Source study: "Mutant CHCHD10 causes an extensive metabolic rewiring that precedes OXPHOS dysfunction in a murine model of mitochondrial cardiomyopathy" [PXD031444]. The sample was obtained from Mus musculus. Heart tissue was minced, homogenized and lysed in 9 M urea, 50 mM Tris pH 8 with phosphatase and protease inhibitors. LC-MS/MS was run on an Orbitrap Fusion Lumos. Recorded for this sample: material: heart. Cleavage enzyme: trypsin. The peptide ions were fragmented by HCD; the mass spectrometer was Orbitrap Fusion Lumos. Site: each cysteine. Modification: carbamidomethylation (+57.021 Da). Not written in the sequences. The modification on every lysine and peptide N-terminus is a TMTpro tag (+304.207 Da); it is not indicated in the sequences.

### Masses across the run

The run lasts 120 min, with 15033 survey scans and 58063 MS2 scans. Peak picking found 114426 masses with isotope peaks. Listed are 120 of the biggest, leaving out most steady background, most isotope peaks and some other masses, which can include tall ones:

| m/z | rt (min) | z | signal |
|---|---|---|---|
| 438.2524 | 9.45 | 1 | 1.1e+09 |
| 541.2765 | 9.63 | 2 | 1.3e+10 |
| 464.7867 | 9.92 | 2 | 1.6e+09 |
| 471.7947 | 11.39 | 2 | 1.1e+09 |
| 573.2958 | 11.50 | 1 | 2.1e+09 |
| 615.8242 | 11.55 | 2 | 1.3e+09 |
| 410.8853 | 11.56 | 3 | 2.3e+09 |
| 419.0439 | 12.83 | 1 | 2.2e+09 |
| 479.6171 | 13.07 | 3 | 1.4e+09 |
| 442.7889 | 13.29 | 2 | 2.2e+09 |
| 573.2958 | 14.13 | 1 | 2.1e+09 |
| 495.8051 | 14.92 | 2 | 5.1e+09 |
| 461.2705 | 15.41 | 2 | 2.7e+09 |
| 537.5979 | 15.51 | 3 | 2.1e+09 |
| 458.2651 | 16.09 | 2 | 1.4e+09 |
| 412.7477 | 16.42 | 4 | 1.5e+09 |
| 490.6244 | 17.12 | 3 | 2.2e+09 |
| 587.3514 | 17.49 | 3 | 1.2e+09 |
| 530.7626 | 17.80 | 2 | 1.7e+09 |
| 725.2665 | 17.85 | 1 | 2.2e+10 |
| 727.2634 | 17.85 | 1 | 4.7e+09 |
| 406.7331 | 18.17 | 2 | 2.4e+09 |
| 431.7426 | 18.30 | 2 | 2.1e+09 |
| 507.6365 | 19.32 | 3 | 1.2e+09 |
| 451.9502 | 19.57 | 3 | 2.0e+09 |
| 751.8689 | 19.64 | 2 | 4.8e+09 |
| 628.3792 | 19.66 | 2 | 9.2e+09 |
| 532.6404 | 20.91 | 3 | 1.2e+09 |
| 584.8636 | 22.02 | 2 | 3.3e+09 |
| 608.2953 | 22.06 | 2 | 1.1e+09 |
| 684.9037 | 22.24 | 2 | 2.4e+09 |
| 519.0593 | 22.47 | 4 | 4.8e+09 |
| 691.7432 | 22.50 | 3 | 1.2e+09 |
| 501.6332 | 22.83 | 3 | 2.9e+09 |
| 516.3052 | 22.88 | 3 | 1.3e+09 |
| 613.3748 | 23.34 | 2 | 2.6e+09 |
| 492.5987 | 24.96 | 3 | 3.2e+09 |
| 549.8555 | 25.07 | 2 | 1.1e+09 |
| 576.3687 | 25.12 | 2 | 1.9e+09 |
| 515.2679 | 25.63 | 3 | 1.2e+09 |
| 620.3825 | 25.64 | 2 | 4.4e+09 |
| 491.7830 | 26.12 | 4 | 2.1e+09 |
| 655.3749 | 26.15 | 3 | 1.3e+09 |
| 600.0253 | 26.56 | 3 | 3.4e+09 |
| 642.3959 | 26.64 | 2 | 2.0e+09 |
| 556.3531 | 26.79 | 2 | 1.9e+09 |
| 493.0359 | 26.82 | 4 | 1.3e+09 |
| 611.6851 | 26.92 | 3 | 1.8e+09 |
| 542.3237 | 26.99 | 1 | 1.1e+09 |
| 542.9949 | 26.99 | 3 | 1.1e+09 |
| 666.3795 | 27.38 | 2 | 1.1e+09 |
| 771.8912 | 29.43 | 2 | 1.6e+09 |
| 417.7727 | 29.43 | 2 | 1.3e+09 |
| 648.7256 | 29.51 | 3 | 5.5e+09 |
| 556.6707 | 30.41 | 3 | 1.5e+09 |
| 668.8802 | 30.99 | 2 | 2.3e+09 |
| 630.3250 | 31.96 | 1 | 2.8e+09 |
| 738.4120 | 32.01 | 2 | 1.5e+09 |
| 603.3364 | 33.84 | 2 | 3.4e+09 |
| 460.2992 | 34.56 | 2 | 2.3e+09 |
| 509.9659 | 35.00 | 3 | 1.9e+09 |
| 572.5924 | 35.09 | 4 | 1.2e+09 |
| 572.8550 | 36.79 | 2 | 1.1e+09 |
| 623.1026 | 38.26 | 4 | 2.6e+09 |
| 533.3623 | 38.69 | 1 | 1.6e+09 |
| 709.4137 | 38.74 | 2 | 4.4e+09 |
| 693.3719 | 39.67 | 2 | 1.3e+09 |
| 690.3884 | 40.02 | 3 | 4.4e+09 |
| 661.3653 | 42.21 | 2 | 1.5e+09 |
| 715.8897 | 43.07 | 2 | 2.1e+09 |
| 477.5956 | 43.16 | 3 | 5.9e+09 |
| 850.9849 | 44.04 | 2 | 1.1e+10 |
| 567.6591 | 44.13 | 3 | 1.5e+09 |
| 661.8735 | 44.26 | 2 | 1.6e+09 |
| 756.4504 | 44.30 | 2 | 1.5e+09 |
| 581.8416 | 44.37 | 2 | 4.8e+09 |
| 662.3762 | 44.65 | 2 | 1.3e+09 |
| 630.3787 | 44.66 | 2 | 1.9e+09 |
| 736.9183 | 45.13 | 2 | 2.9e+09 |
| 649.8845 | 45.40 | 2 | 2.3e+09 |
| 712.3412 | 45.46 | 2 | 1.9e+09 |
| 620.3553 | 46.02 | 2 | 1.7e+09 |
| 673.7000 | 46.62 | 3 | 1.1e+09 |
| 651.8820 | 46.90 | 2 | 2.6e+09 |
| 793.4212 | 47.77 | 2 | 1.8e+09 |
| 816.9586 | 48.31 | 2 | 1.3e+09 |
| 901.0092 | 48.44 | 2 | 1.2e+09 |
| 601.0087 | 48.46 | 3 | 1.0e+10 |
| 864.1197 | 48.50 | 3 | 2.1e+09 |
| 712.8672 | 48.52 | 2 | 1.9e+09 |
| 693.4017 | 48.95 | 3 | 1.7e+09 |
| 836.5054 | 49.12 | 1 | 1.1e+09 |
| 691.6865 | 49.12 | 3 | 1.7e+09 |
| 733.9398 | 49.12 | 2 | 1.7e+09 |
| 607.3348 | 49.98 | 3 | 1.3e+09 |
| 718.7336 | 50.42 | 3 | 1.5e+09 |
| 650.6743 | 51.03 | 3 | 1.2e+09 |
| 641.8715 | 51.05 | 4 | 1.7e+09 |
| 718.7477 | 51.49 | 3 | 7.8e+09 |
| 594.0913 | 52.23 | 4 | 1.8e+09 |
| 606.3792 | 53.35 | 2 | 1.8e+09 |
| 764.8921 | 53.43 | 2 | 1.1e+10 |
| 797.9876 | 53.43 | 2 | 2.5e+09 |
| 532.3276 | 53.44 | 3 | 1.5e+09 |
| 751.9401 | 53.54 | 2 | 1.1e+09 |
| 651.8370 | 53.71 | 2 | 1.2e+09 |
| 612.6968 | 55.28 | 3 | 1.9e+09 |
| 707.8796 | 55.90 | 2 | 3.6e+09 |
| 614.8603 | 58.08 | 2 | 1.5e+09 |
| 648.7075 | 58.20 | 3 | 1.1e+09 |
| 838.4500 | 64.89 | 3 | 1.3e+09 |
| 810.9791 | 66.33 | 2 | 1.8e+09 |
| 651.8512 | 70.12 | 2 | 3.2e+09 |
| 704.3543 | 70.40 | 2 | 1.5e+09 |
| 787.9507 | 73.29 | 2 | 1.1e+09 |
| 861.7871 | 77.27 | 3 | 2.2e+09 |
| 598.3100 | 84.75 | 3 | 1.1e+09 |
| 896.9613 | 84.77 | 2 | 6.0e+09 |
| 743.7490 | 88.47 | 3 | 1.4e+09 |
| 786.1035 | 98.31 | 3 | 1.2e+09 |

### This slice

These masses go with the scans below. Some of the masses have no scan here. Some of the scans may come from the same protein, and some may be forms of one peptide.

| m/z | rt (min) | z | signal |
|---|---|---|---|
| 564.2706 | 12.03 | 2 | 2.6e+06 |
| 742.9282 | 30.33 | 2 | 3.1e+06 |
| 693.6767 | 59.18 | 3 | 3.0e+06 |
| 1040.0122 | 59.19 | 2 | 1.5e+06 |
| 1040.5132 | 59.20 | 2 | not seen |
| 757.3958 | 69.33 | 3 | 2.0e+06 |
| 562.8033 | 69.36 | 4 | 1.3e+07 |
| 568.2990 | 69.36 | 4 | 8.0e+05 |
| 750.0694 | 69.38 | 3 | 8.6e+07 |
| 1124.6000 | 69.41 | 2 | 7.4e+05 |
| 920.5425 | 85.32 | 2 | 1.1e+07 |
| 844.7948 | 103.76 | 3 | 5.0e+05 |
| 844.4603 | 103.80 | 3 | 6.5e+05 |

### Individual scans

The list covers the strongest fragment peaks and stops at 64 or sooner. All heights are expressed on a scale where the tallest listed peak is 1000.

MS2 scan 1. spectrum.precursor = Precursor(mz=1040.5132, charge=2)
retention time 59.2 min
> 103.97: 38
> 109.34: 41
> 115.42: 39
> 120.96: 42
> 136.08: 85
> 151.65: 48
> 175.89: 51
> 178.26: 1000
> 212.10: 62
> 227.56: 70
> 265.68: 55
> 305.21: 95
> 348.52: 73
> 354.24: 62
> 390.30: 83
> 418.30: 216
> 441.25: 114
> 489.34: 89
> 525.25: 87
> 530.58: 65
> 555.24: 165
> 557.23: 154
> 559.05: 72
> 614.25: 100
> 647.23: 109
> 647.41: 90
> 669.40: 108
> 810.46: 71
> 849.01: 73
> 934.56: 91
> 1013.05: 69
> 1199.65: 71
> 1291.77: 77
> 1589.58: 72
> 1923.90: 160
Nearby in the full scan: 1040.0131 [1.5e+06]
Peptide call: LASAYGATELQDYCGR with an M+1 precursor - very likely, 90%
Fragment ions:
> 103.97: 38 unknown
> 109.34: 41 unknown
> 115.42: 39 unknown
> 120.96: 42 unknown
> 136.08: 85 Imm-Y
> 151.65: 48 unknown
> 175.89: 51 unknown
> 178.26: 1000 unknown
> 212.10: 62 unknown
> 227.56: 70 unknown
> 265.68: 55 unknown
> 305.21: 95 cleaved tag
> 348.52: 73 unknown
> 354.24: 62 unknown
> 390.30: 83 a1
> 418.30: 216 b1
> 441.25: 114 unknown
> 489.34: 89 b2
> 525.25: 87 unknown
> 530.58: 65 unknown
> 555.24: 165 y4
> 557.23: 154 unknown
> 559.05: 72 unknown
> 614.25: 100 unknown
> 647.23: 109 unknown
> 647.41: 90 b4
> 669.40: 108 unknown
> 810.46: 71 b5
> 849.01: 73 unknown
> 934.56: 91 unknown
> 1013.05: 69 unknown
> 1199.65: 71 unknown
> 1291.77: 77 unknown
> 1589.58: 72 unknown
> 1923.90: 160 unknown

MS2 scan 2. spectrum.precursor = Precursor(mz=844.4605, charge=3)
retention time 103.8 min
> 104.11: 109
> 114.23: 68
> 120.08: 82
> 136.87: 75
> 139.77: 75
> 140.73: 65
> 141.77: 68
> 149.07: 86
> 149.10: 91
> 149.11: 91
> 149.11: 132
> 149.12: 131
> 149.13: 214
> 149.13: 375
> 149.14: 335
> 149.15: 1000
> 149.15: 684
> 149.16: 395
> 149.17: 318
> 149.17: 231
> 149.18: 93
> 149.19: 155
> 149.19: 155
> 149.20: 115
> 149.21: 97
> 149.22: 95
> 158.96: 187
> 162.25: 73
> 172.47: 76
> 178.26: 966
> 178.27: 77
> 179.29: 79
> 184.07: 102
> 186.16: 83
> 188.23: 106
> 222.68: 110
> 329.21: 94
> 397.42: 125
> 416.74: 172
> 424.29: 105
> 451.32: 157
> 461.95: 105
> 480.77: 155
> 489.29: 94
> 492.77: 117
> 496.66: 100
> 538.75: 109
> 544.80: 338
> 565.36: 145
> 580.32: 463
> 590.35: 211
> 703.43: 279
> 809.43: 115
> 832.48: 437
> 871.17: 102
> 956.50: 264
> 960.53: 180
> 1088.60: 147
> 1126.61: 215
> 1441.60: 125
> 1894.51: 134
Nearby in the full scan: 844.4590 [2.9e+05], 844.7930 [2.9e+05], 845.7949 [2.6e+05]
Peptide call: VADIEQQAVFAVFDENK - near certain, 99%
Fragment ions:
> 104.11: 109 unknown
> 114.23: 68 unknown
> 120.08: 82 Imm-F
> 136.87: 75 unknown
> 139.77: 75 unknown
> 140.73: 65 unknown
> 141.77: 68 unknown
> 149.07: 86 unknown
> 149.10: 91 unknown
> 149.11: 91 unknown
> 149.11: 132 unknown
> 149.12: 131 unknown
> 149.13: 214 unknown
> 149.13: 375 unknown
> 149.14: 335 unknown
> 149.15: 1000 unknown
> 149.15: 684 unknown
> 149.16: 395 unknown
> 149.17: 318 unknown
> 149.17: 231 unknown
> 149.18: 93 unknown
> 149.19: 155 unknown
> 149.19: 155 unknown
> 149.20: 115 unknown
> 149.21: 97 unknown
> 149.22: 95 unknown
> 158.96: 187 unknown
> 162.25: 73 unknown
> 172.47: 76 unknown
> 178.26: 966 unknown
> 178.27: 77 unknown
> 179.29: 79 unknown
> 184.07: 102 unknown
> 186.16: 83 unknown
> 188.23: 106 unknown
> 222.68: 110 unknown
> 329.21: 94 unknown
> 397.42: 125 unknown
> 416.74: 172 unknown
> 424.29: 105 unknown
> 451.32: 157 y1
> 461.95: 105 unknown
> 480.77: 155 unknown
> 489.29: 94 unknown
> 492.77: 117 unknown
> 496.66: 100 unknown
> 538.75: 109 unknown
> 544.80: 338 unknown
> 565.36: 145 y2
> 580.32: 463 unknown
> 590.35: 211 b3
> 703.43: 279 b4
> 809.43: 115 y4
> 832.48: 437 b5
> 871.17: 102 unknown
> 956.50: 264 y5
> 960.53: 180 b6
> 1088.60: 147 b7
> 1126.61: 215 y7
> 1441.60: 125 unknown
> 1894.51: 134 unknown

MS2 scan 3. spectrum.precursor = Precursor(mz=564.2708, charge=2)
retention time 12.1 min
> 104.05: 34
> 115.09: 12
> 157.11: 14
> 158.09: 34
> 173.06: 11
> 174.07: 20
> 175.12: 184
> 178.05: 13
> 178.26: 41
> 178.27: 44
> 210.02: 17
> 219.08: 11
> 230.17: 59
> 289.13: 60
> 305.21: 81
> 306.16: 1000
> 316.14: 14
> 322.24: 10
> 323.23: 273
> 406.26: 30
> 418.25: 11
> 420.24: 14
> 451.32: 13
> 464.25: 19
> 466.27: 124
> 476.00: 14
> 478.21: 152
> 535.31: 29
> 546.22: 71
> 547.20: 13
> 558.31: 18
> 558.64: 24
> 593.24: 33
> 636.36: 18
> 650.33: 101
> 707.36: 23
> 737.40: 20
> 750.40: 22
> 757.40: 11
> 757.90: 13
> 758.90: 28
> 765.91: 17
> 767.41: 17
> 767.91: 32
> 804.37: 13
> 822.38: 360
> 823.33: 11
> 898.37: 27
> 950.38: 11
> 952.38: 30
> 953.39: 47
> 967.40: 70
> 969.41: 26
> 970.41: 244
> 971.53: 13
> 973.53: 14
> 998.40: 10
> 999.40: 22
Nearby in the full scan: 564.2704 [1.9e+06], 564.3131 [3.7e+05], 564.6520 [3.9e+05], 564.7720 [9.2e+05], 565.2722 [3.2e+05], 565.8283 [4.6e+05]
Peptide call: TEDGDMR - near certain, 99%
Fragment ions:
> 104.05: 34 Imm-M
> 115.09: 12 unknown
> 157.11: 14 y1-H2O
> 158.09: 34 y1-NH3
> 173.06: 11 int. DG
> 174.07: 20 unknown
> 175.12: 184 y1
> 178.05: 13 unknown
> 178.26: 41 unknown
> 178.27: 44 unknown
> 210.02: 17 unknown
> 219.08: 11 unknown
> 230.17: 59 unknown
> 289.13: 60 y2-NH3
> 305.21: 81 cleaved tag
> 306.16: 1000 y2
> 316.14: 14 unknown
> 322.24: 10 unknown
> 323.23: 273 unknown
> 406.26: 30 b1
> 418.25: 11 unknown
> 420.24: 14 unknown
> 451.32: 13 unknown
> 464.25: 19 unknown
> 466.27: 124 unknown
> 476.00: 14 unknown
> 478.21: 152 y4
> 535.31: 29 b2
> 546.22: 71 unknown
> 547.20: 13 unknown
> 558.31: 18 unknown
> 558.64: 24 unknown
> 593.24: 33 y5
> 636.36: 18 unknown
> 650.33: 101 b3
> 707.36: 23 b4
> 737.40: 20 unknown
> 750.40: 22 unknown
> 757.40: 11 unknown
> 757.90: 13 unknown
> 758.90: 28 unknown
> 765.91: 17 unknown
> 767.41: 17 unknown
> 767.91: 32 unknown
> 804.37: 13 b5-H2O
> 822.38: 360 b5
> 823.33: 11 unknown
> 898.37: 27 unknown
> 950.38: 11 unknown
> 952.38: 30 unknown
> 953.39: 47 unknown
> 967.40: 70 unknown
> 969.41: 26 unknown
> 970.41: 244 unknown
> 971.53: 13 unknown
> 973.53: 14 unknown
> 998.40: 10 unknown
> 999.40: 22 unknown

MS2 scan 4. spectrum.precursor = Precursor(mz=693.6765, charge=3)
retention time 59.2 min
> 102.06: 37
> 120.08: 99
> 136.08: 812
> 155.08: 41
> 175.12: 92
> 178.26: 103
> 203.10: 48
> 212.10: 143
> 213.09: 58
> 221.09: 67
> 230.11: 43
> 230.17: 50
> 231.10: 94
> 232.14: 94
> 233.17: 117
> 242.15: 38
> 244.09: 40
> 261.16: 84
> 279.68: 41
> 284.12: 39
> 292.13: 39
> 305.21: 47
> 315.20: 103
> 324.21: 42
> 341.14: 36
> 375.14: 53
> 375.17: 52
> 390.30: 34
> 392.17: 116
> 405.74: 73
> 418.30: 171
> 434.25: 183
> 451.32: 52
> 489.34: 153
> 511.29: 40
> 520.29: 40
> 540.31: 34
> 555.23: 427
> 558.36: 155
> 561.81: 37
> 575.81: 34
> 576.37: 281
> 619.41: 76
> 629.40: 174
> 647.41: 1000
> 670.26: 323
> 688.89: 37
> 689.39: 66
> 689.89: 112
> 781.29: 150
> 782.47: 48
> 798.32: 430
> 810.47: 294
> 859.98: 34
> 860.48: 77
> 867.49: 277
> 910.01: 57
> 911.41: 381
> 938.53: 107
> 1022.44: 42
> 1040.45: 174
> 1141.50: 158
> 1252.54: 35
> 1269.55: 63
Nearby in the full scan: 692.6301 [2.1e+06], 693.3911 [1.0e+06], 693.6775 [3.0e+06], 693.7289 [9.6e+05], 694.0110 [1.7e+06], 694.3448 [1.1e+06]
Peptide call: LASAYGATELQDYCGR - near certain, 99%
Fragment ions:
> 102.06: 37 Imm-E
> 120.08: 99 unknown
> 136.08: 812 Imm-Y
> 155.08: 41 unknown
> 175.12: 92 y1
> 178.26: 103 unknown
> 203.10: 48 int. TE-CO
> 212.10: 143 int. ASA-H2O
> 213.09: 58 int. TE-H2O
> 221.09: 67 int. YG
> 230.11: 43 int. ASA
> 230.17: 50 unknown
> 231.10: 94 int. TE
> 232.14: 94 y2
> 233.17: 117 unknown
> 242.15: 38 int. LQ
> 244.09: 40 int. QD
> 261.16: 84 unknown
> 279.68: 41 unknown
> 284.12: 39 unknown
> 292.13: 39 int. AYG
> 305.21: 47 cleaved tag
> 315.20: 103 unknown
> 324.21: 42 unknown
> 341.14: 36 unknown
> 375.14: 53 y3-NH3
> 375.17: 52 unknown
> 390.30: 34 a1
> 392.17: 116 y3
> 405.74: 73 unknown
> 418.30: 171 b1
> 434.25: 183 unknown
> 451.32: 52 unknown
> 489.34: 153 b2
> 511.29: 40 unknown
> 520.29: 40 unknown
> 540.31: 34 unknown
> 555.23: 427 y4
> 558.36: 155 b3-H2O
> 561.81: 37 unknown
> 575.81: 34 unknown
> 576.37: 281 b3
> 619.41: 76 a4
> 629.40: 174 b4-H2O
> 647.41: 1000 b4
> 670.26: 323 y5
> 688.89: 37 unknown
> 689.39: 66 unknown
> 689.89: 112 unknown
> 781.29: 150 y6-NH3
> 782.47: 48 a5
> 798.32: 430 y6
> 810.47: 294 b5
> 859.98: 34 unknown
> 860.48: 77 unknown
> 867.49: 277 b6
> 910.01: 57 unknown
> 911.41: 381 y7
> 938.53: 107 b7
> 1022.44: 42 y8-H2O
> 1040.45: 174 y8
> 1141.50: 158 y9
> 1252.54: 35 unknown
> 1269.55: 63 y11

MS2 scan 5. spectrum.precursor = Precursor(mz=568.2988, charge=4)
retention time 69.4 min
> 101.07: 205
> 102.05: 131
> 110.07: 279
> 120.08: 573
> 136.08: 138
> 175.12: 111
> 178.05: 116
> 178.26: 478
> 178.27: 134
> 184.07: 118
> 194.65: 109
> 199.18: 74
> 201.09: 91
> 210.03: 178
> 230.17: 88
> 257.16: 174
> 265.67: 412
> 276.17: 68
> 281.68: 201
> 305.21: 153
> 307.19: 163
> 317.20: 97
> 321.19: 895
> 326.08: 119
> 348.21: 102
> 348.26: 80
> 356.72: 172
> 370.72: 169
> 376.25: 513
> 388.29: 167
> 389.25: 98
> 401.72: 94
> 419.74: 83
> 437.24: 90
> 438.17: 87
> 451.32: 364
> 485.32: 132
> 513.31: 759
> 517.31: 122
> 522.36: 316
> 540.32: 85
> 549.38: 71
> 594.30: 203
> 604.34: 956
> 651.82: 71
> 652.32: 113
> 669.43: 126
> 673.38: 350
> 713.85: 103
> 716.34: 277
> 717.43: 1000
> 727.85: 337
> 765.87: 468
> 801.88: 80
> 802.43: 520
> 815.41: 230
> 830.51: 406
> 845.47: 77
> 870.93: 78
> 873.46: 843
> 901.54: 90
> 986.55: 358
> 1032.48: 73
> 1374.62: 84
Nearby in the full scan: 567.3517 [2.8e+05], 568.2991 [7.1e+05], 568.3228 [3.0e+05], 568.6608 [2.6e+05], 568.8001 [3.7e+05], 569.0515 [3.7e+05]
Peptide call: AHQVVEDGYEFFAK, carrying a sodium ion in place of a proton (+21.982 Da) at an undetermined site - very likely, 90%
Fragment ions:
> 101.07: 205 Imm-Q
> 102.05: 131 Imm-E
> 110.07: 279 Imm-H
> 120.08: 573 Imm-F
> 136.08: 138 Imm-Y
> 175.12: 111 unknown
> 178.05: 116 unknown
> 178.26: 478 unknown
> 178.27: 134 unknown
> 184.07: 118 unknown
> 194.65: 109 unknown
> 199.18: 74 unknown
> 201.09: 91 unknown
> 210.03: 178 unknown
> 230.17: 88 unknown
> 257.16: 174 b2++
> 265.67: 412 unknown
> 276.17: 68 unknown
> 281.68: 201 unknown
> 305.21: 153 cleaved tag
> 307.19: 163 unknown
> 317.20: 97 unknown
> 321.19: 895 b3++
> 326.08: 119 unknown
> 348.21: 102 unknown
> 348.26: 80 a1
> 356.72: 172 unknown
> 370.72: 169 b4++
> 376.25: 513 b1
> 388.29: 167 unknown
> 389.25: 98 unknown
> 401.72: 94 unknown
> 419.74: 83 unknown
> 437.24: 90 unknown
> 438.17: 87 unknown
> 451.32: 364 y1
> 485.32: 132 a2
> 513.31: 759 b2
> 517.31: 122 unknown
> 522.36: 316 y2
> 540.32: 85 unknown
> 549.38: 71 unknown
> 594.30: 203 unknown
> 604.34: 956 unknown
> 651.82: 71 y8++
> 652.32: 113 y8++ 13C
> 669.43: 126 y3
> 673.38: 350 unknown
> 713.85: 103 unknown
> 716.34: 277 y9++
> 717.43: 1000 unknown
> 727.85: 337 b10++
> 765.87: 468 y10++
> 801.88: 80 unknown
> 802.43: 520 unknown
> 815.41: 230 y11++
> 830.51: 406 unknown
> 845.47: 77 unknown
> 870.93: 78 y12-NH3++
> 873.46: 843 unknown
> 901.54: 90 unknown
> 986.55: 358 unknown
> 1032.48: 73 unknown
> 1374.62: 84 unknown

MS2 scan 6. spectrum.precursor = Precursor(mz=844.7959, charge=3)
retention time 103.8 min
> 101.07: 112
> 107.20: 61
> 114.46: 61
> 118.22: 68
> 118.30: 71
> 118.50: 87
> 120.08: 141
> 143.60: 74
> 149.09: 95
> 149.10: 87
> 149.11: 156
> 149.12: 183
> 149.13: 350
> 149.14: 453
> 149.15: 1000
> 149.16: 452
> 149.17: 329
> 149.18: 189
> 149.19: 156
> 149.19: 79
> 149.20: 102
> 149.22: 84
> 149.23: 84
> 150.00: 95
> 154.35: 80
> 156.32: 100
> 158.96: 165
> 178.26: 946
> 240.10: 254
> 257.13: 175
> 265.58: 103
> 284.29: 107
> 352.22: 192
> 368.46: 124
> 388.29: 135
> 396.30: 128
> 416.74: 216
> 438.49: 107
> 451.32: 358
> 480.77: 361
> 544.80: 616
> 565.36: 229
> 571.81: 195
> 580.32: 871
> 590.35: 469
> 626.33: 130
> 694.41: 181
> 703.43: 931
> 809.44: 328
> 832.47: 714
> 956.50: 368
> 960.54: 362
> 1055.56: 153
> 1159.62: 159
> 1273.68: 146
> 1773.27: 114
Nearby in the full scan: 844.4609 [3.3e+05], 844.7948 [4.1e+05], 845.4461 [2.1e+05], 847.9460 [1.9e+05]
Peptide call: VADIEQQAVFAVFDENK with an M+1 precursor - near certain, 99%
Fragment ions:
> 101.07: 112 Imm-Q
> 107.20: 61 unknown
> 114.46: 61 unknown
> 118.22: 68 unknown
> 118.30: 71 unknown
> 118.50: 87 unknown
> 120.08: 141 Imm-F
> 143.60: 74 unknown
> 149.09: 95 unknown
> 149.10: 87 unknown
> 149.11: 156 unknown
> 149.12: 183 unknown
> 149.13: 350 unknown
> 149.14: 453 unknown
> 149.15: 1000 unknown
> 149.16: 452 unknown
> 149.17: 329 unknown
> 149.18: 189 unknown
> 149.19: 156 unknown
> 149.19: 79 unknown
> 149.20: 102 unknown
> 149.22: 84 unknown
> 149.23: 84 unknown
> 150.00: 95 unknown
> 154.35: 80 unknown
> 156.32: 100 unknown
> 158.96: 165 unknown
> 178.26: 946 unknown
> 240.10: 254 unknown
> 257.13: 175 unknown
> 265.58: 103 unknown
> 284.29: 107 unknown
> 352.22: 192 unknown
> 368.46: 124 unknown
> 388.29: 135 unknown
> 396.30: 128 unknown
> 416.74: 216 unknown
> 438.49: 107 unknown
> 451.32: 358 y1
> 480.77: 361 unknown
> 544.80: 616 unknown
> 565.36: 229 y2
> 571.81: 195 unknown
> 580.32: 871 unknown
> 590.35: 469 b3
> 626.33: 130 unknown
> 694.41: 181 y3
> 703.43: 931 b4
> 809.44: 328 y4
> 832.47: 714 b5
> 956.50: 368 y5
> 960.54: 362 b6
> 1055.56: 153 y6
> 1159.62: 159 b8
> 1273.68: 146 y8
> 1773.27: 114 unknown

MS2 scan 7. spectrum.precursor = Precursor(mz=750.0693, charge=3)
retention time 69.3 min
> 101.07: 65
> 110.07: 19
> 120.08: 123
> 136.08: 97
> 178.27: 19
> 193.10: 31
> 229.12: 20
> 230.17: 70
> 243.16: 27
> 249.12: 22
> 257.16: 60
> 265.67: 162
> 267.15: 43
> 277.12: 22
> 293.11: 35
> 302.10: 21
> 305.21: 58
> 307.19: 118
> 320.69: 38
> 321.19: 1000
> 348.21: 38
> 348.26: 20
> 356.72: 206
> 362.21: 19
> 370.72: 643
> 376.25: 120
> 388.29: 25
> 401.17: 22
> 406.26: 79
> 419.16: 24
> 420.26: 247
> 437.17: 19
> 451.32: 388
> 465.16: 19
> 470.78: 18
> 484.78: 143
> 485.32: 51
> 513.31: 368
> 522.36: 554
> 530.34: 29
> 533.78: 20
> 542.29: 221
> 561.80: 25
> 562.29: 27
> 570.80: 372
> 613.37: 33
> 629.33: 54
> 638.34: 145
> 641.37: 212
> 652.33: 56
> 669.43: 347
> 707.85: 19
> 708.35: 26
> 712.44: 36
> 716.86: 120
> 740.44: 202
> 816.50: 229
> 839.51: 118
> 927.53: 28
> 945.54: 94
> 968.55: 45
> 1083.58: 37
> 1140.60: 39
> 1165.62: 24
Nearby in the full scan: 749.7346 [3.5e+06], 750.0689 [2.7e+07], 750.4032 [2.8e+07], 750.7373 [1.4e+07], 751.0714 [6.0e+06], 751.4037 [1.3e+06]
Relative to scan 5, the neutral mass is about 21.98 Da lighter. Recurring here: that scan's b1, b2, b2++, b3++, b4++, y1, y2 and y3. Shifted by that mass, divided by the ion's charge: scan 5's b10++ to 716.86.
Peptide call: AHQVVEDGYEFFAK - near certain, 99%
Fragment ions:
> 101.07: 65 Imm-Q
> 110.07: 19 Imm-H
> 120.08: 123 Imm-F
> 136.08: 97 Imm-Y
> 178.27: 19 unknown
> 193.10: 31 unknown
> 229.12: 20 int. VE
> 230.17: 70 unknown
> 243.16: 27 unknown
> 249.12: 22 int. EF-CO
> 257.16: 60 b2++
> 265.67: 162 unknown
> 267.15: 43 unknown
> 277.12: 22 int. EF
> 293.11: 35 int. YE
> 302.10: 21 int. EDG
> 305.21: 58 cleaved tag
> 307.19: 118 unknown
> 320.69: 38 unknown
> 321.19: 1000 b3++
> 348.21: 38 unknown
> 348.26: 20 a1
> 356.72: 206 unknown
> 362.21: 19 b4-NH3++
> 370.72: 643 b4++
> 376.25: 120 b1
> 388.29: 25 unknown
> 401.17: 22 int. VEDG
> 406.26: 79 unknown
> 419.16: 24 unknown
> 420.26: 247 b5++
> 437.17: 19 unknown
> 451.32: 388 y1
> 465.16: 19 int. EDGY
> 470.78: 18 unknown
> 484.78: 143 b6++
> 485.32: 51 a2
> 513.31: 368 b2
> 522.36: 554 y2
> 530.34: 29 unknown
> 533.78: 20 b7-NH3++
> 542.29: 221 b7++
> 561.80: 25 b8-H2O++
> 562.29: 27 b8-NH3++
> 570.80: 372 b8++
> 613.37: 33 a3
> 629.33: 54 unknown
> 638.34: 145 unknown
> 641.37: 212 b3
> 652.33: 56 b9++
> 669.43: 347 y3
> 707.85: 19 b10-H2O++
> 708.35: 26 b10-NH3++
> 712.44: 36 a4
> 716.86: 120 b10++
> 740.44: 202 b4
> 816.50: 229 y4
> 839.51: 118 b5
> 927.53: 28 y5-H2O
> 945.54: 94 y5
> 968.55: 45 b6
> 1083.58: 37 b7
> 1140.60: 39 b8
> 1165.62: 24 y7

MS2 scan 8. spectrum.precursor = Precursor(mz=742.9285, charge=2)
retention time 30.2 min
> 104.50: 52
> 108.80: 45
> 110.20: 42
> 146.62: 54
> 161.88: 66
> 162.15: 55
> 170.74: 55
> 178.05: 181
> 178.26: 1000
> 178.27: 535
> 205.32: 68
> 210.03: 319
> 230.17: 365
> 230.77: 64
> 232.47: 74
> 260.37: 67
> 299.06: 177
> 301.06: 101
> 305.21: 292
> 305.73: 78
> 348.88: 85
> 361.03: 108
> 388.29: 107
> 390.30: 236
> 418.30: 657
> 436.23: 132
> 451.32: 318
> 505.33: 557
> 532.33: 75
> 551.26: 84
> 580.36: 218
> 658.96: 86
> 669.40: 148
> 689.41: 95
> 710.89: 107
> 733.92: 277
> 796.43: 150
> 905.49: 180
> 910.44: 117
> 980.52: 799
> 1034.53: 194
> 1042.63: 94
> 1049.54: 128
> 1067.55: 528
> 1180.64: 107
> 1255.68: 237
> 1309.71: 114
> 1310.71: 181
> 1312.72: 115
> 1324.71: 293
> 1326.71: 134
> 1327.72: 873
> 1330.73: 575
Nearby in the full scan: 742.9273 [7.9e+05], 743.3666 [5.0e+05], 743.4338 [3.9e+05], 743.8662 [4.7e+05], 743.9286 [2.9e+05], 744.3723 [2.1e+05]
Peptide call: LSPSSEEK - very likely, 95%
Fragment ions:
> 104.50: 52 unknown
> 108.80: 45 unknown
> 110.20: 42 unknown
> 146.62: 54 unknown
> 161.88: 66 unknown
> 162.15: 55 unknown
> 170.74: 55 unknown
> 178.05: 181 unknown
> 178.26: 1000 unknown
> 178.27: 535 unknown
> 205.32: 68 unknown
> 210.03: 319 unknown
> 230.17: 365 unknown
> 230.77: 64 unknown
> 232.47: 74 unknown
> 260.37: 67 unknown
> 299.06: 177 unknown
> 301.06: 101 unknown
> 305.21: 292 cleaved tag
> 305.73: 78 unknown
> 348.88: 85 unknown
> 361.03: 108 unknown
> 388.29: 107 unknown
> 390.30: 236 a1
> 418.30: 657 b1
> 436.23: 132 unknown
> 451.32: 318 y1
> 505.33: 557 b2
> 532.33: 75 unknown
> 551.26: 84 unknown
> 580.36: 218 y2
> 658.96: 86 unknown
> 669.40: 148 unknown
> 689.41: 95 b4
> 710.89: 107 unknown
> 733.92: 277 p-H2O++
> 796.43: 150 y4
> 905.49: 180 b6
> 910.44: 117 unknown
> 980.52: 799 y6
> 1034.53: 194 b7
> 1042.63: 94 unknown
> 1049.54: 128 y7-H2O
> 1067.55: 528 y7
> 1180.64: 107 unknown
> 1255.68: 237 unknown
> 1309.71: 114 unknown
> 1310.71: 181 unknown
> 1312.72: 115 unknown
> 1324.71: 293 unknown
> 1326.71: 134 unknown
> 1327.72: 873 unknown
> 1330.73: 575 unknown

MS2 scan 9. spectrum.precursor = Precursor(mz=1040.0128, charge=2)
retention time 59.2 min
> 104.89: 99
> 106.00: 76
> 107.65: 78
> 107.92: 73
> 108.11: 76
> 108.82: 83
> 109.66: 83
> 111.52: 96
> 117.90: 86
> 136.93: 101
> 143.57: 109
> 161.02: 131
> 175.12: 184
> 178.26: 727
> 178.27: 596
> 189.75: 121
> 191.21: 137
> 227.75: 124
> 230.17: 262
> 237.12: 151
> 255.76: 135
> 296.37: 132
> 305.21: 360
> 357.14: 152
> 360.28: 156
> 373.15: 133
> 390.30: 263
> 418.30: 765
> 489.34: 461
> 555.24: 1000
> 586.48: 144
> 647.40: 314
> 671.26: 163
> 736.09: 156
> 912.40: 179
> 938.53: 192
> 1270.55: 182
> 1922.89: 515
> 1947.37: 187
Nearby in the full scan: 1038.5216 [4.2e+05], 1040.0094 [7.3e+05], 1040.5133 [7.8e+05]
Same neutral mass as scan 4, in a different charge state and at about the same time. Recurring here: that scan's b1, b2, b4, b7, y1 and y4.
Peptide call: LASAYGATELQDYCGR - very likely, 90%
Fragment ions:
> 104.89: 99 unknown
> 106.00: 76 unknown
> 107.65: 78 unknown
> 107.92: 73 unknown
> 108.11: 76 unknown
> 108.82: 83 unknown
> 109.66: 83 unknown
> 111.52: 96 unknown
> 117.90: 86 unknown
> 136.93: 101 unknown
> 143.57: 109 unknown
> 161.02: 131 unknown
> 175.12: 184 y1
> 178.26: 727 unknown
> 178.27: 596 unknown
> 189.75: 121 unknown
> 191.21: 137 unknown
> 227.75: 124 unknown
> 230.17: 262 unknown
> 237.12: 151 unknown
> 255.76: 135 unknown
> 296.37: 132 unknown
> 305.21: 360 cleaved tag
> 357.14: 152 unknown
> 360.28: 156 unknown
> 373.15: 133 unknown
> 390.30: 263 a1
> 418.30: 765 b1
> 489.34: 461 b2
> 555.24: 1000 y4
> 586.48: 144 unknown
> 647.40: 314 b4
> 671.26: 163 unknown
> 736.09: 156 unknown
> 912.40: 179 unknown
> 938.53: 192 b7
> 1270.55: 182 unknown
> 1922.89: 515 unknown
> 1947.37: 187 unknown

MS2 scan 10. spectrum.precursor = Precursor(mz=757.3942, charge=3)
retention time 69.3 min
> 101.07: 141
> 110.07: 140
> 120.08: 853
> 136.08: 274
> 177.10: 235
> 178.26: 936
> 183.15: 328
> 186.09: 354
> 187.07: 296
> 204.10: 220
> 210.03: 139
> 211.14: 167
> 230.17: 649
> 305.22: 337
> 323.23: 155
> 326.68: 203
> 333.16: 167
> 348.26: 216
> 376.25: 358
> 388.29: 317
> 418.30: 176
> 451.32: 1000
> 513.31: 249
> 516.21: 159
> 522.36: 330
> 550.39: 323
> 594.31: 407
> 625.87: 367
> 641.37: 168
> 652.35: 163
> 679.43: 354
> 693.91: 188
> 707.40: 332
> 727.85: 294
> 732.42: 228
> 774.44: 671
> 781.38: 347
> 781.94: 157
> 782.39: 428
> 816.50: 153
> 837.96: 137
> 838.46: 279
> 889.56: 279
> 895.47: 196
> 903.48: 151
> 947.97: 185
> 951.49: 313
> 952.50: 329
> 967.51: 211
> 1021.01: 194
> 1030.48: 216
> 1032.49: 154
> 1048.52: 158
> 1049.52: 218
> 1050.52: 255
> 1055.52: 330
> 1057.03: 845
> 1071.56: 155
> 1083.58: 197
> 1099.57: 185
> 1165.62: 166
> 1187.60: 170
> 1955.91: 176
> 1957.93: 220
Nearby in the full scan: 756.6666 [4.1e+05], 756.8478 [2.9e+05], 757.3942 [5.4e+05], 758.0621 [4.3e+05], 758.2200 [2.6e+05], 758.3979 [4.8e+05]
Same neutral mass as scan 5, in a different charge state and at about the same time. A modification may sit on another residue here, which would move the fragments between the two sites. The peaks in common include scan 5's b1, b2, b10++, y1 and y2.
Peptide call: AHQVVEDGYEFFAK plus a sodium ion in place of a proton (+21.982 Da), site not determined - very likely, 90%
Fragment ions:
> 101.07: 141 Imm-Q
> 110.07: 140 Imm-H
> 120.08: 853 Imm-F
> 136.08: 274 Imm-Y
> 177.10: 235 unknown
> 178.26: 936 unknown
> 183.15: 328 unknown
> 186.09: 354 unknown
> 187.07: 296 unknown
> 204.10: 220 unknown
> 210.03: 139 unknown
> 211.14: 167 unknown
> 230.17: 649 unknown
> 305.22: 337 cleaved tag
> 323.23: 155 unknown
> 326.68: 203 unknown
> 333.16: 167 unknown
> 348.26: 216 a1
> 376.25: 358 b1
> 388.29: 317 unknown
> 418.30: 176 unknown
> 451.32: 1000 y1
> 513.31: 249 b2
> 516.21: 159 unknown
> 522.36: 330 y2
> 550.39: 323 unknown
> 594.31: 407 y7++
> 625.87: 367 unknown
> 641.37: 168 b3
> 652.35: 163 unknown
> 679.43: 354 unknown
> 693.91: 188 unknown
> 707.40: 332 unknown
> 727.85: 294 b10++
> 732.42: 228 unknown
> 774.44: 671 unknown
> 781.38: 347 unknown
> 781.94: 157 unknown
> 782.39: 428 unknown
> 816.50: 153 y4
> 837.96: 137 unknown
> 838.46: 279 unknown
> 889.56: 279 unknown
> 895.47: 196 unknown
> 903.48: 151 unknown
> 947.97: 185 y13++
> 951.49: 313 unknown
> 952.50: 329 unknown
> 967.51: 211 unknown
> 1021.01: 194 unknown
> 1030.48: 216 unknown
> 1032.49: 154 unknown
> 1048.52: 158 unknown
> 1049.52: 218 unknown
> 1050.52: 255 unknown
> 1055.52: 330 unknown
> 1057.03: 845 unknown
> 1071.56: 155 unknown
> 1083.58: 197 b7
> 1099.57: 185 unknown
> 1165.62: 166 unknown
> 1187.60: 170 y7
> 1955.91: 176 unknown
> 1957.93: 220 unknown

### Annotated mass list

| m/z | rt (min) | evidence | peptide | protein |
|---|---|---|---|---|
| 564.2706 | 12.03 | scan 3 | TEDGDMR | Lgals3bp |
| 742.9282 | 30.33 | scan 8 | LSPSSEEK | Dnajb2 |
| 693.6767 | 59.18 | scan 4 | LASAYGATELQDYCGR | Lgals3bp |
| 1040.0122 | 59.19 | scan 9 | LASAYGATELQDYCGR | Lgals3bp |
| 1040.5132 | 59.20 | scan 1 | LASAYGATELQDYCGR with an M+1 precursor | Lgals3bp |
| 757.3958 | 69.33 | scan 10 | AHQVVEDGYEFFAK with a sodium ion in place of a proton (+21.982 Da); the site is not settled | Ppp1cb (or a close relative) |
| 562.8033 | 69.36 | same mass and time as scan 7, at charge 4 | AHQVVEDGYEFFAK | Ppp1cb (or a close relative) |
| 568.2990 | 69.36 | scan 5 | AHQVVEDGYEFFAK plus a sodium ion in place of a proton (+21.982 Da), site not determined | Ppp1cb (or a close relative) |
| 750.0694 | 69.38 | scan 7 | AHQVVEDGYEFFAK | Ppp1cb (or a close relative) |
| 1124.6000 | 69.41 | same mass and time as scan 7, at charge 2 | AHQVVEDGYEFFAK | Ppp1cb (or a close relative) |
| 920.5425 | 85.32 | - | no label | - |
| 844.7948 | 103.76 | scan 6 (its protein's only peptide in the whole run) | VADIEQQAVFAVFDENK with an M+1 precursor | F5 (rests on one peptide) |
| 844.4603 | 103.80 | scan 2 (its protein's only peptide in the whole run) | VADIEQQAVFAVFDENK | F5 (rests on one peptide) |

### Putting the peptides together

- Scans 1, 3, 4 and 9: 2 peptides of Galectin-3-binding protein (Lgals3bp, Q07797). These scans cover residues 19-25 and 230-245 of its 577 residues.